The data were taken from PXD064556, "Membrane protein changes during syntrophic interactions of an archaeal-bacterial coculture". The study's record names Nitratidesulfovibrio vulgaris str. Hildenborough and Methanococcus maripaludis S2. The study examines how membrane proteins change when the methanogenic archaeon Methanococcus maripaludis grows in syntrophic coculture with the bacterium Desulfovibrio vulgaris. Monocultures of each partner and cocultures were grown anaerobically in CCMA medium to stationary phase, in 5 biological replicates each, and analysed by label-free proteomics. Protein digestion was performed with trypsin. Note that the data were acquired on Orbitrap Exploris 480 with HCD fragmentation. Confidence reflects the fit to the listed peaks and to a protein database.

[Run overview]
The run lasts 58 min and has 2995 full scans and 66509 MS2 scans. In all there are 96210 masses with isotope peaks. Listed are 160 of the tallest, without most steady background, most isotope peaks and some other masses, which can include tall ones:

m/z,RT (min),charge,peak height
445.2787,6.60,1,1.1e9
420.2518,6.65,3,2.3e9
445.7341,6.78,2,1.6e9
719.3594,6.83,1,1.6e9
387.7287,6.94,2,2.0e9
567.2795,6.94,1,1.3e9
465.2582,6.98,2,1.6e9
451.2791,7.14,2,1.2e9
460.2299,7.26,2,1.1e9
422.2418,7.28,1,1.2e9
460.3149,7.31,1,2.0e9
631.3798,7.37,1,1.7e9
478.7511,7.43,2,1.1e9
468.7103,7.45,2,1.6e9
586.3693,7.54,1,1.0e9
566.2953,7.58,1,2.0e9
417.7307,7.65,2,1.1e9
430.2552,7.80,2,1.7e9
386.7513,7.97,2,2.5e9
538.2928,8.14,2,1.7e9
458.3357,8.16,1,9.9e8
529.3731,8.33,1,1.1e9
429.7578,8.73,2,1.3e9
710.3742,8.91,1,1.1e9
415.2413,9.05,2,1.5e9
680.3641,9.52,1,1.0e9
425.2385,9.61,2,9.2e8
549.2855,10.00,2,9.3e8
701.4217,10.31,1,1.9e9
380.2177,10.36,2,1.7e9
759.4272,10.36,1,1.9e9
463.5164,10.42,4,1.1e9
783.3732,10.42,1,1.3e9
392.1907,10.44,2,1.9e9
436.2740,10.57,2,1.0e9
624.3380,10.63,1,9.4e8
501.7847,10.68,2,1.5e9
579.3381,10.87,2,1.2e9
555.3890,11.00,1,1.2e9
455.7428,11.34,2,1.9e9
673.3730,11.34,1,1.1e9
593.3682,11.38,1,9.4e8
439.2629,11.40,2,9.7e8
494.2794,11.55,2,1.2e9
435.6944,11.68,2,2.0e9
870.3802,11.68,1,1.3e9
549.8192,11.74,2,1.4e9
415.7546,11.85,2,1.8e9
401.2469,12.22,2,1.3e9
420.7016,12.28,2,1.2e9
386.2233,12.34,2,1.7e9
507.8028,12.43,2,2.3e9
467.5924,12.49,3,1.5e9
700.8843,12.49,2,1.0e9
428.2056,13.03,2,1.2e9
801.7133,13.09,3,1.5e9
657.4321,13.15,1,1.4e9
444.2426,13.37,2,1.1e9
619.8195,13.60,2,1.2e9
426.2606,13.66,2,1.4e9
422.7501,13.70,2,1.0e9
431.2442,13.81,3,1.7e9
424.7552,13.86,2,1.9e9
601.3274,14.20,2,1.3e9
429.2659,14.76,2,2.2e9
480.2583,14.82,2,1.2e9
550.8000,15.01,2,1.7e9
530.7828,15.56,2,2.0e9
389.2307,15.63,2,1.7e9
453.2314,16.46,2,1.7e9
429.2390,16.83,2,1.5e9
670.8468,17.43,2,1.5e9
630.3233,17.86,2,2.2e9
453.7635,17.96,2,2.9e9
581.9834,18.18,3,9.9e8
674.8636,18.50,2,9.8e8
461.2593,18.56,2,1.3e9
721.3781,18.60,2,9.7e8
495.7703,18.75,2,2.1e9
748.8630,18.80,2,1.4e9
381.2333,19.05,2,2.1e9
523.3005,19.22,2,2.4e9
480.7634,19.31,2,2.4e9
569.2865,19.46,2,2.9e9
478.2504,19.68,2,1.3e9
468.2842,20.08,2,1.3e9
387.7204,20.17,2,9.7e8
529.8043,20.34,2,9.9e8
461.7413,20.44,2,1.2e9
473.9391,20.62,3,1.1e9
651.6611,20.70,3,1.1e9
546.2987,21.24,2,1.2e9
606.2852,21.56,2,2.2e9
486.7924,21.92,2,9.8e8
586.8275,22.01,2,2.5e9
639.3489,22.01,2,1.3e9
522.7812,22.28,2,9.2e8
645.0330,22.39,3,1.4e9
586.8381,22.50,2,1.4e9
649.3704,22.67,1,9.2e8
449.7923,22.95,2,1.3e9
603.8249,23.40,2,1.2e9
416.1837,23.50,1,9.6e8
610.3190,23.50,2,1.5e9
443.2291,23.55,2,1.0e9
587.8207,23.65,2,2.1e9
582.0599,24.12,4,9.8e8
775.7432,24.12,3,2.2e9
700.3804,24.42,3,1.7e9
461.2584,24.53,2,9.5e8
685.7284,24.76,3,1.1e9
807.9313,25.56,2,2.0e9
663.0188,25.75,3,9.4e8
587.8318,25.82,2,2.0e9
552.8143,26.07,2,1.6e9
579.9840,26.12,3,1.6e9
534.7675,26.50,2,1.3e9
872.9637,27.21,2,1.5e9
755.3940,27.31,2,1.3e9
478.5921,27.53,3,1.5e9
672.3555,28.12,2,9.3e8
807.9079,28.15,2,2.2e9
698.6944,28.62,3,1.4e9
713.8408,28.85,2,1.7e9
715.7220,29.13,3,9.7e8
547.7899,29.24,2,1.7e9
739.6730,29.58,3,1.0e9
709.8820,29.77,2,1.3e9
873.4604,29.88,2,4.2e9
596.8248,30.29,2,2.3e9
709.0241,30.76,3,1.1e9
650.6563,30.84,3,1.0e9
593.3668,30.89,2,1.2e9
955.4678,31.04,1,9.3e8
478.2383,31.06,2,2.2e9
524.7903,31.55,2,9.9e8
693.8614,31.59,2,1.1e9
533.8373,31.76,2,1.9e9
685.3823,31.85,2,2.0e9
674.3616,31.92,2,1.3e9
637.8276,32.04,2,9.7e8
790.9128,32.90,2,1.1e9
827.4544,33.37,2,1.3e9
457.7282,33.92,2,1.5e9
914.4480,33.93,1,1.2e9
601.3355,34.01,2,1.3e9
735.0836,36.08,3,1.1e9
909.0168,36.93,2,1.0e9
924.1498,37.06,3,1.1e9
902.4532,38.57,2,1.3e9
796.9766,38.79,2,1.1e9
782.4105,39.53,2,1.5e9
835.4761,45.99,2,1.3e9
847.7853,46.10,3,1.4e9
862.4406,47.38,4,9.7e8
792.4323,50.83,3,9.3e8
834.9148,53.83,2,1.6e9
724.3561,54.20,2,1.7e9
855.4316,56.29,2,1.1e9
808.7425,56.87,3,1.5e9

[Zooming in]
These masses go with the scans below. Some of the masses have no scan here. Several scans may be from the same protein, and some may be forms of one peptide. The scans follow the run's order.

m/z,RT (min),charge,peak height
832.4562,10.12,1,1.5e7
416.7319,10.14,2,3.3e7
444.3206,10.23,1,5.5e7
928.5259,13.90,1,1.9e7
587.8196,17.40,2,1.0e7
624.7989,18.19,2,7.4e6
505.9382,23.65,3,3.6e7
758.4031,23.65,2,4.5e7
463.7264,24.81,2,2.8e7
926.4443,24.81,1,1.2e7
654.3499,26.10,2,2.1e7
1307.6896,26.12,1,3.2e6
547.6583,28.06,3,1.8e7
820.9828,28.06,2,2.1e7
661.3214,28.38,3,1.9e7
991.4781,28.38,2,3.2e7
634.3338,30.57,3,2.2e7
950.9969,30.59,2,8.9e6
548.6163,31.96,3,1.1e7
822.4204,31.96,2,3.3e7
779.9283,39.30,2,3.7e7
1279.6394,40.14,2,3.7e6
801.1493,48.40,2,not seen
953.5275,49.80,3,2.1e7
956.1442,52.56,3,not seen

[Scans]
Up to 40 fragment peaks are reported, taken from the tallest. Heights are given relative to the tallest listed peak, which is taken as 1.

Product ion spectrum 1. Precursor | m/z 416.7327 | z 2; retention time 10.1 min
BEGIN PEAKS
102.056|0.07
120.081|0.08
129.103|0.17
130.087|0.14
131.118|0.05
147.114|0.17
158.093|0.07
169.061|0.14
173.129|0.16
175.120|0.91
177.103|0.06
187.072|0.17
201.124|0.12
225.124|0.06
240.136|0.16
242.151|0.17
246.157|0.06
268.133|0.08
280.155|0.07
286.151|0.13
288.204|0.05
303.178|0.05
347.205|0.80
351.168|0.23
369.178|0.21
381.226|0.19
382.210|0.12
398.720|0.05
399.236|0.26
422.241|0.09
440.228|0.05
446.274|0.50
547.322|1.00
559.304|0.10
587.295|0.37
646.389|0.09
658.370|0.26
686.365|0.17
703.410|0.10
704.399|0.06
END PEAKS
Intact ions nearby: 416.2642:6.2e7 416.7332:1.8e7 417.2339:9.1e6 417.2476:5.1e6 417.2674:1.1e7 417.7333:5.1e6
Fragment assignments: y5 at 547.322, y1 at 175.120, y3 at 347.205, y4 at 446.274, b4-H2O at 369.178, b2 at 187.072, int VT-CO at 173.129, b2-H2O at 169.061, int VT at 201.124, y7 at 703.410, y6 at 646.389, b3-H2O at 268.133, y1-NH3 at 158.093, a1 at 102.056, y2 at 246.157
Call: EGVTVTAR
How sure: 99%

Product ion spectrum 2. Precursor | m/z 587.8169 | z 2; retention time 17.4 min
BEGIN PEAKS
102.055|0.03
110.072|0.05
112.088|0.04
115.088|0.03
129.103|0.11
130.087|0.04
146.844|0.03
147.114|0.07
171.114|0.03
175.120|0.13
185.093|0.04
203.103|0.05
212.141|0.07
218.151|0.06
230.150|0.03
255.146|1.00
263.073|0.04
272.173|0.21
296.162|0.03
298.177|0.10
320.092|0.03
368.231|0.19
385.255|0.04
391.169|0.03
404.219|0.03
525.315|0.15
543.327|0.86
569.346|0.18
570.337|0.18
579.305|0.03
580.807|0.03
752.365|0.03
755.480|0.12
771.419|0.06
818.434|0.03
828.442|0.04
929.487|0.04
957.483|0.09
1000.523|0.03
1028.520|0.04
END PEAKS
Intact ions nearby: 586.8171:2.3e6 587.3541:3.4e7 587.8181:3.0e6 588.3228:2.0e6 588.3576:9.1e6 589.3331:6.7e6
Fragment assignments: y1-H2O at 129.103, b8 at 957.483, y1 at 147.114, b6 at 771.419, y2 at 218.151, imm(R-NH3) at 112.088, a8 at 929.487, b7 at 828.442, y1-NH3 at 130.087, b9 at 1028.520, y4 at 404.219, precursor-NH3^2+ at 579.305, y9-H2O at 1000.523, imm(E) at 102.055
Call: RTWVIDGEAK
How sure: 90%

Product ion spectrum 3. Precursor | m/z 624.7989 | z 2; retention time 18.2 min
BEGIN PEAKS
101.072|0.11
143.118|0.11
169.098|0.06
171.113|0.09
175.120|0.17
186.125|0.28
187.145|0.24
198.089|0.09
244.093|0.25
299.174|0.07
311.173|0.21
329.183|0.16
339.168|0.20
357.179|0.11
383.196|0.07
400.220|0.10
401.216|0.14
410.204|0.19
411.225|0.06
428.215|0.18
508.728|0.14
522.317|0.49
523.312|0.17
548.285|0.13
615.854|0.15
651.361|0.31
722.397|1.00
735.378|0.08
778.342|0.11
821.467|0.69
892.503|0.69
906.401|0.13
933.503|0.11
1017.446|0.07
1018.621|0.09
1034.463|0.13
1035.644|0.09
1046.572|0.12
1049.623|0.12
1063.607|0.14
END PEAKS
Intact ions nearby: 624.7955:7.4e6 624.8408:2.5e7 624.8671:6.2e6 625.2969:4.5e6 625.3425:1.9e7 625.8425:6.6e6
Fragment assignments: a2 at 187.145, y1 at 175.120, y3 at 401.216, y8-H2O^2+ at 508.728, y4 at 548.285, y7 at 906.401, y8 at 1034.463, imm(Q) at 101.072, y6 at 778.342
Call: TLQQDDFPER
How sure: 99%
Probable second peptide in the scan: EGGLAVAEPLHR/2 at m/z 624.84, with b3 at 244.093, b4 at 357.179, b5 at 428.215, y4 at 522.317, y5 at 651.361, y6 at 722.397, y7 at 821.467, y8 at 892.503

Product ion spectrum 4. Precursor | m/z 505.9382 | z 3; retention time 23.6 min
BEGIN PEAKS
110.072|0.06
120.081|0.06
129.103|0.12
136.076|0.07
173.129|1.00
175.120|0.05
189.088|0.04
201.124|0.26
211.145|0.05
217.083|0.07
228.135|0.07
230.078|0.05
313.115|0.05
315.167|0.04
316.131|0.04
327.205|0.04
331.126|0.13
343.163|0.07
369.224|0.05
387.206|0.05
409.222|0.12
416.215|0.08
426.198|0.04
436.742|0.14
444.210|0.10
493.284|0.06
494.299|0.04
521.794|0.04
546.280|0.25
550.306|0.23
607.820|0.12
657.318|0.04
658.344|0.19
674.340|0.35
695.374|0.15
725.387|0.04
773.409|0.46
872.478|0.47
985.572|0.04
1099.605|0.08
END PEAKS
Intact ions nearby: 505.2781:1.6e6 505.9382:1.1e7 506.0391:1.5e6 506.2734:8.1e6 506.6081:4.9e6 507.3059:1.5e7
Fragment assignments: a2 at 173.129, y7 at 872.478, y6 at 773.409, y5 at 674.340, b2 at 201.124, y4 at 546.280, y10^2+ at 550.306, y12^2+ at 658.344, y7^2+ at 436.742, int TDGG at 331.126, y3 at 409.222, y11^2+ at 607.820, y10 at 1099.605, int VQ at 228.135, int TD at 217.083, int DGGI at 343.163, y8^2+ at 493.284, imm(H) at 110.072, imm(F) at 120.081, y1 at 175.120, y6^2+ at 387.206, int DGG at 230.078, b8-H2O at 725.387, int VVQ at 327.205, y9^2+ at 521.794, int TD-CO at 189.088, y5-NH3 at 657.318
Call: SLTDGGIVVQHSFR
How sure: 99%

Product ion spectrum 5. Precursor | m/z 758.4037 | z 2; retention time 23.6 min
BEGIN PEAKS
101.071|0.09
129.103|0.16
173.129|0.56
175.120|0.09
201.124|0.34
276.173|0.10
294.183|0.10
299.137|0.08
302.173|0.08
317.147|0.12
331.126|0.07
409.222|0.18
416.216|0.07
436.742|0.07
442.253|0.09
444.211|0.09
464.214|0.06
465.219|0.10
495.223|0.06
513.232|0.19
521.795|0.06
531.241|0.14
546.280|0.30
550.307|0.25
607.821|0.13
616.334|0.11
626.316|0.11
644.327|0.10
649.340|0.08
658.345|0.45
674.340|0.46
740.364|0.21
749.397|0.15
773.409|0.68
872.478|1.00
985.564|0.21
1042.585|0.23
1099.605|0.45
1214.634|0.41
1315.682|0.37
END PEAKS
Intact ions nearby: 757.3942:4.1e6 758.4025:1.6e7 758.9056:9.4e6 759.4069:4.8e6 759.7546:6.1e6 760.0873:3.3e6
Same neutral mass as scan 4, at another charge and at about the same time. Shared peaks include that scan's y6, y7, y7^2+, y9^2+, y10, y10^2+, y11^2+ and y12^2+.
Fragment assignments: y7 at 872.478, y6 at 773.409, a2 at 173.129, y5 at 674.340, y12^2+ at 658.345, y10 at 1099.605, y11 at 1214.634, y12 at 1315.682, b2 at 201.124, y4 at 546.280, y10^2+ at 550.307, y9 at 1042.585, y8 at 985.564, b6-H2O at 513.232, y3 at 409.222, precursor-H2O^2+ at 749.397, b6 at 531.241, y11^2+ at 607.821, b7-H2O at 626.316, a7 at 616.334, b7 at 644.327, imm(Q) at 101.071, y1 at 175.120, y12-H2O^2+ at 649.340, b3 at 302.173, int TDGG at 331.126, y7^2+ at 436.742, y9^2+ at 521.795
Call: SLTDGGIVVQHSFR
How sure: 99%

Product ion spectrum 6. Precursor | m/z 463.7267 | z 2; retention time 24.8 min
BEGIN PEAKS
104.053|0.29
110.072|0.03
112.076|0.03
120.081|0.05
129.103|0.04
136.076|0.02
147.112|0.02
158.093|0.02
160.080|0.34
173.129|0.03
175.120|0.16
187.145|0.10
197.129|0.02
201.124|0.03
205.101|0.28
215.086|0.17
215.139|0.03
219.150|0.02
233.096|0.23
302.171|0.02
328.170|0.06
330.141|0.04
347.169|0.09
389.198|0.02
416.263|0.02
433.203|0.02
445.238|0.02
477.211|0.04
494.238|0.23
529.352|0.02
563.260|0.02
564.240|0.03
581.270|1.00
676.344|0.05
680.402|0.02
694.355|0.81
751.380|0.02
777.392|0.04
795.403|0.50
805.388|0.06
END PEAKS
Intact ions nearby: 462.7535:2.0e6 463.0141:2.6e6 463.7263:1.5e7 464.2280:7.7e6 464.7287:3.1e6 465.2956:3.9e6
Fragment assignments: y5 at 581.270, y6 at 694.355, y7 at 795.403, imm(M) at 104.053, a2 at 205.101, y4 at 494.238, b2 at 233.096, b2-H2O at 215.086, y1 at 175.120, int TI-CO at 187.145, y3 at 347.169, b3-H2O at 328.170, imm(F) at 120.081, y6-H2O at 676.344, y3-NH3 at 330.141, y4-NH3 at 477.211, y7-H2O at 777.392, int IS at 201.124, int IS-CO at 173.129, y5-NH3 at 564.240, int TI at 215.139, int TI-H2O at 197.129, y5-H2O at 563.260, y1-NH3 at 158.093, y7-H2O^2+ at 389.198, int TIS at 302.171
Call: MTISFGDR
How sure: 99%

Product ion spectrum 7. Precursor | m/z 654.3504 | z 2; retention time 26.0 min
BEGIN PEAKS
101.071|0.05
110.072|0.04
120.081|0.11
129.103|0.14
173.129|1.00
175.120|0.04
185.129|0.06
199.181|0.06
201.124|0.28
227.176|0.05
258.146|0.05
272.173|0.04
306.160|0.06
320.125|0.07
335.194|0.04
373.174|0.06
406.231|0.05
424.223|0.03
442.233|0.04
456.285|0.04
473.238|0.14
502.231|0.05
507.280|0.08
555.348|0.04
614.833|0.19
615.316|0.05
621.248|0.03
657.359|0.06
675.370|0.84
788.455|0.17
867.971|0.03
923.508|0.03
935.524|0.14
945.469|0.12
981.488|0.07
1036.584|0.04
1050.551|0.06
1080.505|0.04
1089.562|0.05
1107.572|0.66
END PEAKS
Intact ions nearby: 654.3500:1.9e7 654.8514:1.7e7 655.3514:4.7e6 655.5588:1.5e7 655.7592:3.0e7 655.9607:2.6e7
Fragment assignments: a2 at 173.129, y7 at 675.370, y11 at 1107.572, b2 at 201.124, y8 at 788.455, y1-H2O at 129.103, y9 at 935.524, imm(F) at 120.081, y5 at 507.280, int GDF at 320.125, y7-H2O at 657.359, y10 at 1050.551, b4 at 373.174, b5-H2O at 502.231, b6-H2O at 615.316, y4 at 406.231, b3 at 258.146, y11-H2O at 1089.562, y3 at 335.194, int PATAT at 442.233
Call: TVGDFLPATATSK
How sure: 99%

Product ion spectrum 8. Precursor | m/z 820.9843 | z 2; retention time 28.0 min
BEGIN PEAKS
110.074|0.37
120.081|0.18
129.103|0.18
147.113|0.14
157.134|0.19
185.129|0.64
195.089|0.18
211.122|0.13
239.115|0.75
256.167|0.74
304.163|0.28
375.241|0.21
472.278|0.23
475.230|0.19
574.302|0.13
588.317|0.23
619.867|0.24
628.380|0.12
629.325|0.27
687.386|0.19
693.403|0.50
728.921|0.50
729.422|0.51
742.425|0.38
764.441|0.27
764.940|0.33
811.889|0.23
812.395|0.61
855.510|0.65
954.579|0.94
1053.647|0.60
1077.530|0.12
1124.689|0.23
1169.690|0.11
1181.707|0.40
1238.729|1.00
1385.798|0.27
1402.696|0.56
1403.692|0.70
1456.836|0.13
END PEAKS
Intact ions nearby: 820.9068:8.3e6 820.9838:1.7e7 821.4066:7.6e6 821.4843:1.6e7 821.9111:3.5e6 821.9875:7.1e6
Fragment assignments: y12 at 1238.729, y8 at 954.579, b3 at 256.167, y7 at 855.510, b2 at 185.129, y9 at 1053.647, y14^2+ 13C at 729.422, y13^2+ at 693.403, y14^2+ at 728.921, y11 at 1181.707, y6 at 742.425, y15^2+ 13C at 764.940, y15^2+ at 764.441, y13 at 1385.798, y12^2+ at 619.867, y10 at 1124.689, y4 at 472.278, b7 at 588.317, b8 at 687.386, a2 at 157.134, imm(F) at 120.081, y1-H2O at 129.103, y1 at 147.113, y14 at 1456.836, y5 at 628.380, b12 at 1169.690
Call: IAAFGGAVVLNRPLDK
How sure: 99%

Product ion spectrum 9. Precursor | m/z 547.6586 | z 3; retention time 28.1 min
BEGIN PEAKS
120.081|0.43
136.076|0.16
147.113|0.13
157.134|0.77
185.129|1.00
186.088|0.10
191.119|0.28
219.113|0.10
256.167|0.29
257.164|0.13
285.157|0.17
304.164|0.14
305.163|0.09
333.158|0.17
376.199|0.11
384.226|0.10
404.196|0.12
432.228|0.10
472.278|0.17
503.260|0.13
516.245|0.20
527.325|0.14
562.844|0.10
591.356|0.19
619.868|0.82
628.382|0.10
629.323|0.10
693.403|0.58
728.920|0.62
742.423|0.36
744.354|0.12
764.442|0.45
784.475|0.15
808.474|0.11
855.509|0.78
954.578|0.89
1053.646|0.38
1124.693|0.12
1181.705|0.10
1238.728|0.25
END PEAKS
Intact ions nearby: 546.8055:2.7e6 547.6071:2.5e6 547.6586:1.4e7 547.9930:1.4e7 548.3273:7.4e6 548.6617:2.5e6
The same neutral mass as scan 8, in a different charge state and at about the same time. The peaks in common include that scan's y9, y10, y11, y12, y12^2+, y13^2+, y14^2+ and y15^2+.
Fragment assignments: b2 at 185.129, y8 at 954.578, y12^2+ at 619.868, y7 at 855.509, a2 at 157.134, y14^2+ at 728.920, y13^2+ at 693.403, y15^2+ at 764.442, imm(F) at 120.081, y9 at 1053.646, y6 at 742.423, b3 at 256.167, int AF-CO at 191.119, y12 at 1238.728, y11^2+ at 591.356, int GGAV at 285.157, int AFGG at 333.158, y4 at 472.278, y9^2+ at 527.325, y1 at 147.113, y10 at 1124.693, y5 at 628.382, int AF at 219.113, int GGA at 186.088, y10^2+ at 562.844, y11 at 1181.705
Call: IAAFGGAVVLNRPLDK
How sure: 99%

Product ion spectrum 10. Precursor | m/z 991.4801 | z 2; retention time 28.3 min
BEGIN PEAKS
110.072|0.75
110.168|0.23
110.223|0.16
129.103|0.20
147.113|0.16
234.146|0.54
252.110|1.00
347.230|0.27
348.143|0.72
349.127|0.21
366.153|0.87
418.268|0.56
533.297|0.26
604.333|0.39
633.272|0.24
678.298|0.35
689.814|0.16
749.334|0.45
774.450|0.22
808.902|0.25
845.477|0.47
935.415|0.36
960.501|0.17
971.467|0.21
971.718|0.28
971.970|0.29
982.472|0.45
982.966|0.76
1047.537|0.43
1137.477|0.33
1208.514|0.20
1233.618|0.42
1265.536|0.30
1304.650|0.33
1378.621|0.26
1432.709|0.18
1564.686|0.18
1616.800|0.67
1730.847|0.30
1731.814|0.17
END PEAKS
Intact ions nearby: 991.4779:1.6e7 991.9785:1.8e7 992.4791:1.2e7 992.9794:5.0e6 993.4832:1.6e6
Fragment assignments: b2 at 252.110, b3 at 366.153, precursor-NH3^2+ at 982.966, imm(H) at 110.072, b3-H2O at 348.143, y17 at 1616.800, y4 at 418.268, y2 at 234.146, y9 at 845.477, precursor-H2O^2+ at 982.472, b8 at 749.334, y11 at 1047.537, y12 at 1233.618, y6 at 604.333, b9 at 935.415, b7 at 678.298, y13 at 1304.650, b11 at 1137.477, b13 at 1265.536, y18 at 1730.847, y3 at 347.230, y5 at 533.297, b14 at 1378.621, y17^2+ at 808.902, b13^2+ at 633.272, b3-NH3 at 349.127, y1-H2O at 129.103, b12 at 1208.514, b16 at 1564.686, y15 at 1432.709, y10 at 960.501, b14^2+ at 689.814, y1 at 147.113
Call: HNNPSGAAWSDAGIADALSK
How sure: 99%

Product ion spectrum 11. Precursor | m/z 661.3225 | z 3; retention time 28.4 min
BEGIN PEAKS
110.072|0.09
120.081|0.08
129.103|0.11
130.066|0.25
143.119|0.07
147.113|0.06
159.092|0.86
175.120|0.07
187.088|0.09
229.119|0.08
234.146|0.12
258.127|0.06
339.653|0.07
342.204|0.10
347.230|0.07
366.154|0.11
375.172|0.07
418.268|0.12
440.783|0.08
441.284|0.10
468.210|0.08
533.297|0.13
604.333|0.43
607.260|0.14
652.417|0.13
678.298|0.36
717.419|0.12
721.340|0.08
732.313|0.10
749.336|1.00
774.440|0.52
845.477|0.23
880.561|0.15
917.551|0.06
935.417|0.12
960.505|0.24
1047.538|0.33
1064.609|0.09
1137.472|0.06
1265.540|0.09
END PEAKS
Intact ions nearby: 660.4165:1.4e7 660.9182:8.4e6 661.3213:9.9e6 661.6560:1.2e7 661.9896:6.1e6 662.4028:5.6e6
The same neutral mass as scan 10, at another charge and at about the same time. Shared peaks include scan 10's y2, y3, y4, y5, y6, y9, y10 and y11.
Fragment assignments: b8 at 749.336, imm(W) at 159.092, y8 at 774.440, y6 at 604.333, b7 at 678.298, y11 at 1047.538, y10 at 960.505, y9 at 845.477, b6 at 607.260, y5 at 533.297, y7 at 717.419, b9 at 935.417, y2 at 234.146, y4 at 418.268, b3 at 366.154, y1-H2O at 129.103, b8-NH3 at 732.313, b13 at 1265.540, imm(H) at 110.072, b9^2+ at 468.210, a8 at 721.340, y3 at 347.230, b8^2+ at 375.172, b7^2+ at 339.653, y1 at 147.113, int AW at 258.127, b11 at 1137.472
Call: HNNPSGAAWSDAGIADALSK
How sure: 99%

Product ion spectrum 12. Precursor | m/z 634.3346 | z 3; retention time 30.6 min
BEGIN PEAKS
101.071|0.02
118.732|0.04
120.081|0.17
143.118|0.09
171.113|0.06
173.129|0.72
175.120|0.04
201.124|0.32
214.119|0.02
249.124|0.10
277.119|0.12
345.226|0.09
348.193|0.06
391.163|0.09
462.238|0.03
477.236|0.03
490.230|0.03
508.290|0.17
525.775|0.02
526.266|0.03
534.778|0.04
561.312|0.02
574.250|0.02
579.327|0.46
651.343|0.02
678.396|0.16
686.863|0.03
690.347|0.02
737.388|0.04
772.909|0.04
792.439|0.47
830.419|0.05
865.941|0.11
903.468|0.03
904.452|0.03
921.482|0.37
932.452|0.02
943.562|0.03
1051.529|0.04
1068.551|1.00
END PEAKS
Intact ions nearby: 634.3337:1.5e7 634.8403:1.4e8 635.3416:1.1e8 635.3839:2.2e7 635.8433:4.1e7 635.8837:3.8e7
Fragment assignments: y17^2+ at 865.941, a2 at 143.118, b2 at 171.113, y16^2+ at 830.419, y14^2+ at 737.388, y1 at 175.120, y15^2+ at 772.909, y13^2+ at 686.863, y7 at 904.452, y12^2+ at 651.343, y4 at 561.312
Call: AVADATAAAALADIDERTR
How sure: 90%
Probable second peptide in the scan: TVFENVAYGLR/2 at m/z 634.84, with b2 at 201.124, y3 at 345.226, b3 at 348.193, b4 at 477.236, y4 at 508.290, y5 at 579.327, y6 at 678.396, b6 at 690.347, y7 at 792.439, y8 at 921.482, y9 at 1068.551

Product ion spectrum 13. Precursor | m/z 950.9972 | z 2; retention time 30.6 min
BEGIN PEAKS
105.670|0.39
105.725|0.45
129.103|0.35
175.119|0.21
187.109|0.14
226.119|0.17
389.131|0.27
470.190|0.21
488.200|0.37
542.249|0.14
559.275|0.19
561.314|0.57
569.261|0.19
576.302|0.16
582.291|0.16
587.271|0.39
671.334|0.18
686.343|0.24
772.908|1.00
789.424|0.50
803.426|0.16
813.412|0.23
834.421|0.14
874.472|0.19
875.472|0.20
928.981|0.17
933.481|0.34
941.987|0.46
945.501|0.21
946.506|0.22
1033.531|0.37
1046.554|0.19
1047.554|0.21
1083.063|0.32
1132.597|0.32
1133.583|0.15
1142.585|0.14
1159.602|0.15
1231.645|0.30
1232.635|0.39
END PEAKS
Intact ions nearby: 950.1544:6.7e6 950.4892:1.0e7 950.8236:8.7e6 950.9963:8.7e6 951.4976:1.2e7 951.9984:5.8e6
Same neutral mass as scan 12, at another charge and at about the same time. Recurring here: scan 12's y1, y4 and y15^2+.
Fragment assignments: y15^2+ at 772.908, y4 at 561.314, y6 at 789.424, precursor-H2O^2+ at 941.987, b10 at 813.412, y1 at 175.119, b8 at 671.334, b7-H2O at 582.291, y10 at 1159.602, y10-NH3 at 1142.585
Call: AVADATAAAALADIDERTR
How sure: 90%

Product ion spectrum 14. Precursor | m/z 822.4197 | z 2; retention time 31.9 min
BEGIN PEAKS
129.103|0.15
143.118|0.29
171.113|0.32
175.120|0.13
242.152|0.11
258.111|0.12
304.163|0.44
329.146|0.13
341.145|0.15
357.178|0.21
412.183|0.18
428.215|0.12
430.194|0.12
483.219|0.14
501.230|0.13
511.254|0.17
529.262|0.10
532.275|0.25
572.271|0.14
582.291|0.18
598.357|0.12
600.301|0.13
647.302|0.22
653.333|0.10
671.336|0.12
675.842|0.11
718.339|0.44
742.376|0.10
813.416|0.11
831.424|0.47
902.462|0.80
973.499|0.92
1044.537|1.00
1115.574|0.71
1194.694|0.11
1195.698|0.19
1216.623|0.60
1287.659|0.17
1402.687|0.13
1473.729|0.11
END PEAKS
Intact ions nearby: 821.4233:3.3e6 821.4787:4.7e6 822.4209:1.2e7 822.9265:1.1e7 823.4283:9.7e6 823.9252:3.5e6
Relative to scan 13, the neutral mass is about 257.15 Da lighter. Recurring here: scan 13's b8, b10 and y1. Moved by the same mass: scan 13's y4 to 304.163 (y2 here), y6 to 532.275 (y4 here), y10 to 902.462 (y8 here).
Fragment assignments: y10 at 1044.537, y9 at 973.499, y8 at 902.462, y11 at 1115.574, y12 at 1216.623, y7 at 831.424, y6 at 718.339, y2 at 304.163, b2 at 171.113, a2 at 143.118, y4 at 532.275, y5 at 647.302, b4 at 357.178, b7-H2O at 582.291, b6-H2O at 511.254, y13 at 1287.659, b7 at 600.301, y1 at 175.120, y14 at 1402.687, b5 at 428.215, int ADA at 258.111, b8 at 671.336, y15 at 1473.729, b3 at 242.152, b10 at 813.416, b6 at 529.262, b8-H2O at 653.333, b9 at 742.376
Call: AVADATAAAALADIDER
How sure: 99%

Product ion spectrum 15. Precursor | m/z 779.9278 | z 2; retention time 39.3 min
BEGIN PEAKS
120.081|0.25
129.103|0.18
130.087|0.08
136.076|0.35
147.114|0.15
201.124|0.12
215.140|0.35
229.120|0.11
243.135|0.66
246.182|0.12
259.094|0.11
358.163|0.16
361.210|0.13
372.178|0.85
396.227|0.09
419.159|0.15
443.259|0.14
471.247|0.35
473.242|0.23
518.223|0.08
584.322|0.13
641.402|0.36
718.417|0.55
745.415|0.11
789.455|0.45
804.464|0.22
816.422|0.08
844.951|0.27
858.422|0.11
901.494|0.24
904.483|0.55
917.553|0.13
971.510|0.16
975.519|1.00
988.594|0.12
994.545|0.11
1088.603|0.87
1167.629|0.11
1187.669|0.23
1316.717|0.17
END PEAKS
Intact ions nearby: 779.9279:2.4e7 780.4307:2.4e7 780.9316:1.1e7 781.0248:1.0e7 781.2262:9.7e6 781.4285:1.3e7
Fragment assignments: y9 at 975.519, y10 at 1088.603, b3 at 372.178, b2 at 243.135, y8 at 904.483, y6 at 718.417, y7 at 789.455, b4 at 471.247, a2 at 215.140, imm(F) at 120.081, int PFLD at 473.242, y11 at 1187.669, y1-H2O at 129.103, y12 at 1316.717, int EEV at 358.163, y1 at 147.114, y3 at 361.210, y2 at 246.182, int EV-CO at 201.124, int EV at 229.120, int EE at 259.094, y1-NH3 at 130.087
Call: LEEVLADAPFLDVK
How sure: 99%

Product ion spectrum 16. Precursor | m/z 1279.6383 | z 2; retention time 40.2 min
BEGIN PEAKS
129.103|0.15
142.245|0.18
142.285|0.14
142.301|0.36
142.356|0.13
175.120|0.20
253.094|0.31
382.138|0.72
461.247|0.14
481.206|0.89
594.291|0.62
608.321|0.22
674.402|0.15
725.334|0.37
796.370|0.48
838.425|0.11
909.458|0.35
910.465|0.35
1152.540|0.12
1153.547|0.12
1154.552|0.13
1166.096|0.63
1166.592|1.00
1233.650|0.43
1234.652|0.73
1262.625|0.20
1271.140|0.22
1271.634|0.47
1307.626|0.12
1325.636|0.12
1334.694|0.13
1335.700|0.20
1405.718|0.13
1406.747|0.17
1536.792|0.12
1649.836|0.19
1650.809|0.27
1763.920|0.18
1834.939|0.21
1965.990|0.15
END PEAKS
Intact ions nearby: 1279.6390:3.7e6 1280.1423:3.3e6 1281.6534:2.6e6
Fragment assignments: b4 at 481.206, y11 13C at 1234.652, b3 at 382.138, b5 at 594.291, b7 at 796.370, y11 at 1233.650, b6 at 725.334, b8 13C at 910.465, b8 at 909.458, b2 at 253.094, y5 at 608.321, y12 13C at 1335.700, y1 at 175.120, y4 at 461.247, b10 13C2 at 1154.552, y13 at 1405.718, y12 at 1334.694, b10 13C at 1153.547, b10 at 1152.540, y7 at 838.425
Call: DHEVIMALNEATPQVAMVFTGQR with an M+1 precursor
How sure: 99%

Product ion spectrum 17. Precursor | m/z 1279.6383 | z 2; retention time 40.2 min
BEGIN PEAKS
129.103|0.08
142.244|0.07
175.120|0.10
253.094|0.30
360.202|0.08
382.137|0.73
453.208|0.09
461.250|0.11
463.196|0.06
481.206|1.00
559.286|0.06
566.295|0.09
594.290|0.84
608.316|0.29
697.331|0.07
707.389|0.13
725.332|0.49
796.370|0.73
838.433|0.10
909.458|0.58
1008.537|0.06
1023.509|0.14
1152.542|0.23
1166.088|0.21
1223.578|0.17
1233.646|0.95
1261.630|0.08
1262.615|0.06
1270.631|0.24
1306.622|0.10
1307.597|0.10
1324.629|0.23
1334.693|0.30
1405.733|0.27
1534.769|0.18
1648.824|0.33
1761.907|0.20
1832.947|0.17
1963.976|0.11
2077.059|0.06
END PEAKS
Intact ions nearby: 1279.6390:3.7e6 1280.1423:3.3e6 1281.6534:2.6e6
Fragment assignments: b4 at 481.206, y11 at 1233.646, b5 at 594.290, b3 at 382.137, b7 at 796.370, b8 at 909.458, b6 at 725.332, b15 at 1648.824, y12 at 1334.693, b2 at 253.094, y5 at 608.316, y13 at 1405.733, precursor-NH3^2+ at 1270.631, b12 at 1324.629, b10 at 1152.542, y16 at 1761.907, y14 at 1534.769, y17 at 1832.947, b11 at 1223.578, b9 at 1023.509, y6 at 707.389, y18 at 1963.976, y4 at 461.250, y7 at 838.433, y1 at 175.120, b12-H2O at 1306.622, b12-NH3 at 1307.597, a5 at 566.295, y3 at 360.202, y9 at 1008.537, y19 at 2077.059, b4-H2O at 463.196
Call: DHEVIMALNEATPQVAMVFTGQR with an M+1 precursor
How sure: 99%

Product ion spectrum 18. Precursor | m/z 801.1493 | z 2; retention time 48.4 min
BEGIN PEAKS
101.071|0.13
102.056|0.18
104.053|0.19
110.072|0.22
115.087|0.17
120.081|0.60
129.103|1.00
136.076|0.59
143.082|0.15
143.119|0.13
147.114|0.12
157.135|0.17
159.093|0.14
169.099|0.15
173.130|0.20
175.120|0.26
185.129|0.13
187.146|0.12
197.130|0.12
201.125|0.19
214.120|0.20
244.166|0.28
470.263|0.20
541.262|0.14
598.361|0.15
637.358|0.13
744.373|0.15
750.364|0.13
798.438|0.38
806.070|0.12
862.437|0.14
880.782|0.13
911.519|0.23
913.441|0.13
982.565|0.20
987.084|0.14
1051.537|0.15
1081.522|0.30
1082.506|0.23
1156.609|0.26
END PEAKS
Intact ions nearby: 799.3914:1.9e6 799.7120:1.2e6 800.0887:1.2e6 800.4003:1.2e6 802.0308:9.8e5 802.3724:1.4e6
Fragment assignments: none made
Call: unassigned

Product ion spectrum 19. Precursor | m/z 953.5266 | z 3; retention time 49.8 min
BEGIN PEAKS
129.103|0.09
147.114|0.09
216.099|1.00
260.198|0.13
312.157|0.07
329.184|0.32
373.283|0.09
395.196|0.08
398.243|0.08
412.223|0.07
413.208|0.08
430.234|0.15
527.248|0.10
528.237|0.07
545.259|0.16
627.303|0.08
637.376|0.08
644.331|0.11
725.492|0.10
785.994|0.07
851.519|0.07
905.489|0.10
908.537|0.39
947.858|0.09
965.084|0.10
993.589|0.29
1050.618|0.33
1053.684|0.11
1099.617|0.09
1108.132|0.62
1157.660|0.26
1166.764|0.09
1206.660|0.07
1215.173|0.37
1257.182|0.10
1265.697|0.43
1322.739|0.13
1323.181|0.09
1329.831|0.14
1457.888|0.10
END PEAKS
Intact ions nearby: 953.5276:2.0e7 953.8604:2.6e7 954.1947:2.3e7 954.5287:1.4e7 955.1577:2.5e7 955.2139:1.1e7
Fragment assignments: b2 at 216.099, y20^2+ at 1108.132, y23^2+ at 1265.697, y16^2+ at 908.537, y22^2+ at 1215.173, y19^2+ at 1050.618, b3 at 329.184, y18^2+ at 993.589, y21^2+ at 1157.660, b5 at 545.259, b4 at 430.234, y12 at 1329.831, y2 at 260.198, y10 at 1053.684, b6 at 644.331, y7 at 725.492, y13 at 1457.888, b5-H2O at 527.248, y17^2+ at 965.084, y23-NH3^2+ at 1257.182, precursor-NH3^3+ at 947.858, y1 at 147.114, y20-NH3^2+ at 1099.617, y1-H2O at 129.103, y11 at 1166.764, y3 at 373.283, b4-NH3 at 413.208, b6-NH3 at 627.303, b5-NH3 at 528.237, y14^2+ at 785.994, y22-NH3^2+ at 1206.660, y15^2+ at 851.519, b3-NH3 at 312.157, b4-H2O at 412.223
Call: TNLTDVDNGINMLQYLTARPAAIILK
How sure: 99%

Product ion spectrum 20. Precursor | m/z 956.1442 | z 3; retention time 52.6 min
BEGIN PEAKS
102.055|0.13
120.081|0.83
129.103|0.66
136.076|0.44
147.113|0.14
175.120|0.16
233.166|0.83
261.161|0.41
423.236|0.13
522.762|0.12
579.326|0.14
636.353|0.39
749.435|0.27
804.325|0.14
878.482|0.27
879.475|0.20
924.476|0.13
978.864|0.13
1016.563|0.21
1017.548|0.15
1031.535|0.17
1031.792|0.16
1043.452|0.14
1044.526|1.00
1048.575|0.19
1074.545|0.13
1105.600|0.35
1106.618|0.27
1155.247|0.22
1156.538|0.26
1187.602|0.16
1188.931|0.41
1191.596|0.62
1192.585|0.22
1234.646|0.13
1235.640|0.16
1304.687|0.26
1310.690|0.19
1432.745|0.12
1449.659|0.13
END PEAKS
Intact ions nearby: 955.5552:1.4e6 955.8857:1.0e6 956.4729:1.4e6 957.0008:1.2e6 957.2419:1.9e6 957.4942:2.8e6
Fragment assignments: imm(F) at 120.081, imm(Y) at 136.076, y6 at 636.353, y11 at 1105.600, y7 at 749.435, y8 at 878.482, b11 at 1156.538, y10 at 1048.575, y1 at 175.120, y12 13C at 1235.640, b7 at 804.325, y5 at 579.326, b10 at 1043.452, y3 at 423.236, imm(E) at 102.055, y12 at 1234.646
Call: YGENPDQPAALYELAEGGLELGGVTFR
How sure: 90%

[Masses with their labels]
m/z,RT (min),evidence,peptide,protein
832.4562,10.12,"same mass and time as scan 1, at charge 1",EGVTVTAR,"Phosphoribosylaminoimidazolecarboxamide formyltransferase, putative (Q726E7)"
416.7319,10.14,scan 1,EGVTVTAR,"Phosphoribosylaminoimidazolecarboxamide formyltransferase, putative (Q726E7)"
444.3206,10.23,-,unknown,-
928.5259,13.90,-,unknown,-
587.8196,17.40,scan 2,RTWVIDGEAK,"Phosphoribosylaminoimidazolecarboxamide formyltransferase, putative (Q726E7)"
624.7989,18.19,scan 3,TLQQDDFPER,"Phosphoribosylaminoimidazolecarboxamide formyltransferase, putative (Q726E7)"
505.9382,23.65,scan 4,SLTDGGIVVQHSFR,"Phosphoribosylaminoimidazolecarboxamide formyltransferase, putative (Q726E7)"
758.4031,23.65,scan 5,SLTDGGIVVQHSFR,"Phosphoribosylaminoimidazolecarboxamide formyltransferase, putative (Q726E7)"
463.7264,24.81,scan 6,MTISFGDR,"Phosphoribosylaminoimidazolecarboxamide formyltransferase, putative (Q726E7)"
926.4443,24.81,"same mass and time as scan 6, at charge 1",MTISFGDR,"Phosphoribosylaminoimidazolecarboxamide formyltransferase, putative (Q726E7)"
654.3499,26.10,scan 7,TVGDFLPATATSK,"Phosphoribosylaminoimidazolecarboxamide formyltransferase, putative (Q726E7)"
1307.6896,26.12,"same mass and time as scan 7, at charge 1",TVGDFLPATATSK,"Phosphoribosylaminoimidazolecarboxamide formyltransferase, putative (Q726E7)"
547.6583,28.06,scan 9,IAAFGGAVVLNRPLDK,"Phosphoribosylaminoimidazolecarboxamide formyltransferase, putative (Q726E7)"
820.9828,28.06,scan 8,IAAFGGAVVLNRPLDK,"Phosphoribosylaminoimidazolecarboxamide formyltransferase, putative (Q726E7)"
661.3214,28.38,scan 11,HNNPSGAAWSDAGIADALSK,"Phosphoribosylaminoimidazolecarboxamide formyltransferase, putative (Q726E7)"
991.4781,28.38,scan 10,HNNPSGAAWSDAGIADALSK,"Phosphoribosylaminoimidazolecarboxamide formyltransferase, putative (Q726E7)"
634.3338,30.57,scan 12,AVADATAAAALADIDERTR,"Phosphoribosylaminoimidazolecarboxamide formyltransferase, putative (Q726E7)"
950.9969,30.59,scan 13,AVADATAAAALADIDERTR,"Phosphoribosylaminoimidazolecarboxamide formyltransferase, putative (Q726E7)"
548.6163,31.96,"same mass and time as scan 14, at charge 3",AVADATAAAALADIDER,"Phosphoribosylaminoimidazolecarboxamide formyltransferase, putative (Q726E7)"
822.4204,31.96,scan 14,AVADATAAAALADIDER,"Phosphoribosylaminoimidazolecarboxamide formyltransferase, putative (Q726E7)"
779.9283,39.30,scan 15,LEEVLADAPFLDVK,"Phosphoribosylaminoimidazolecarboxamide formyltransferase, putative (Q726E7)"
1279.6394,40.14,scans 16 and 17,DHEVIMALNEATPQVAMVFTGQR with an M+1 precursor,"Phosphoribosylaminoimidazolecarboxamide formyltransferase, putative (Q726E7)"
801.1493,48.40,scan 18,unknown,-
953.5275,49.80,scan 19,TNLTDVDNGINMLQYLTARPAAIILK,"Phosphoribosylaminoimidazolecarboxamide formyltransferase, putative (Q726E7)"
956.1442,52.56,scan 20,YGENPDQPAALYELAEGGLELGGVTFR,"Phosphoribosylaminoimidazolecarboxamide formyltransferase, putative (Q726E7)"

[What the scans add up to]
- Scans 1, 2, 3, 4, 5, 6, 7, 8, 9, 10, 11, 12, 13, 14, 15, 16, 17, 19 and 20: 14 peptides of Phosphoribosylaminoimidazolecarboxamide formyltransferase, putative (DVU_3206, Q726E7, Nitratidesulfovibrio vulgaris). These scans cover residues 94-111, 118-127, 131-157, 182-227, 234-249, 293-320, 325-345, 423-441 and 484-506 of its 510 residues.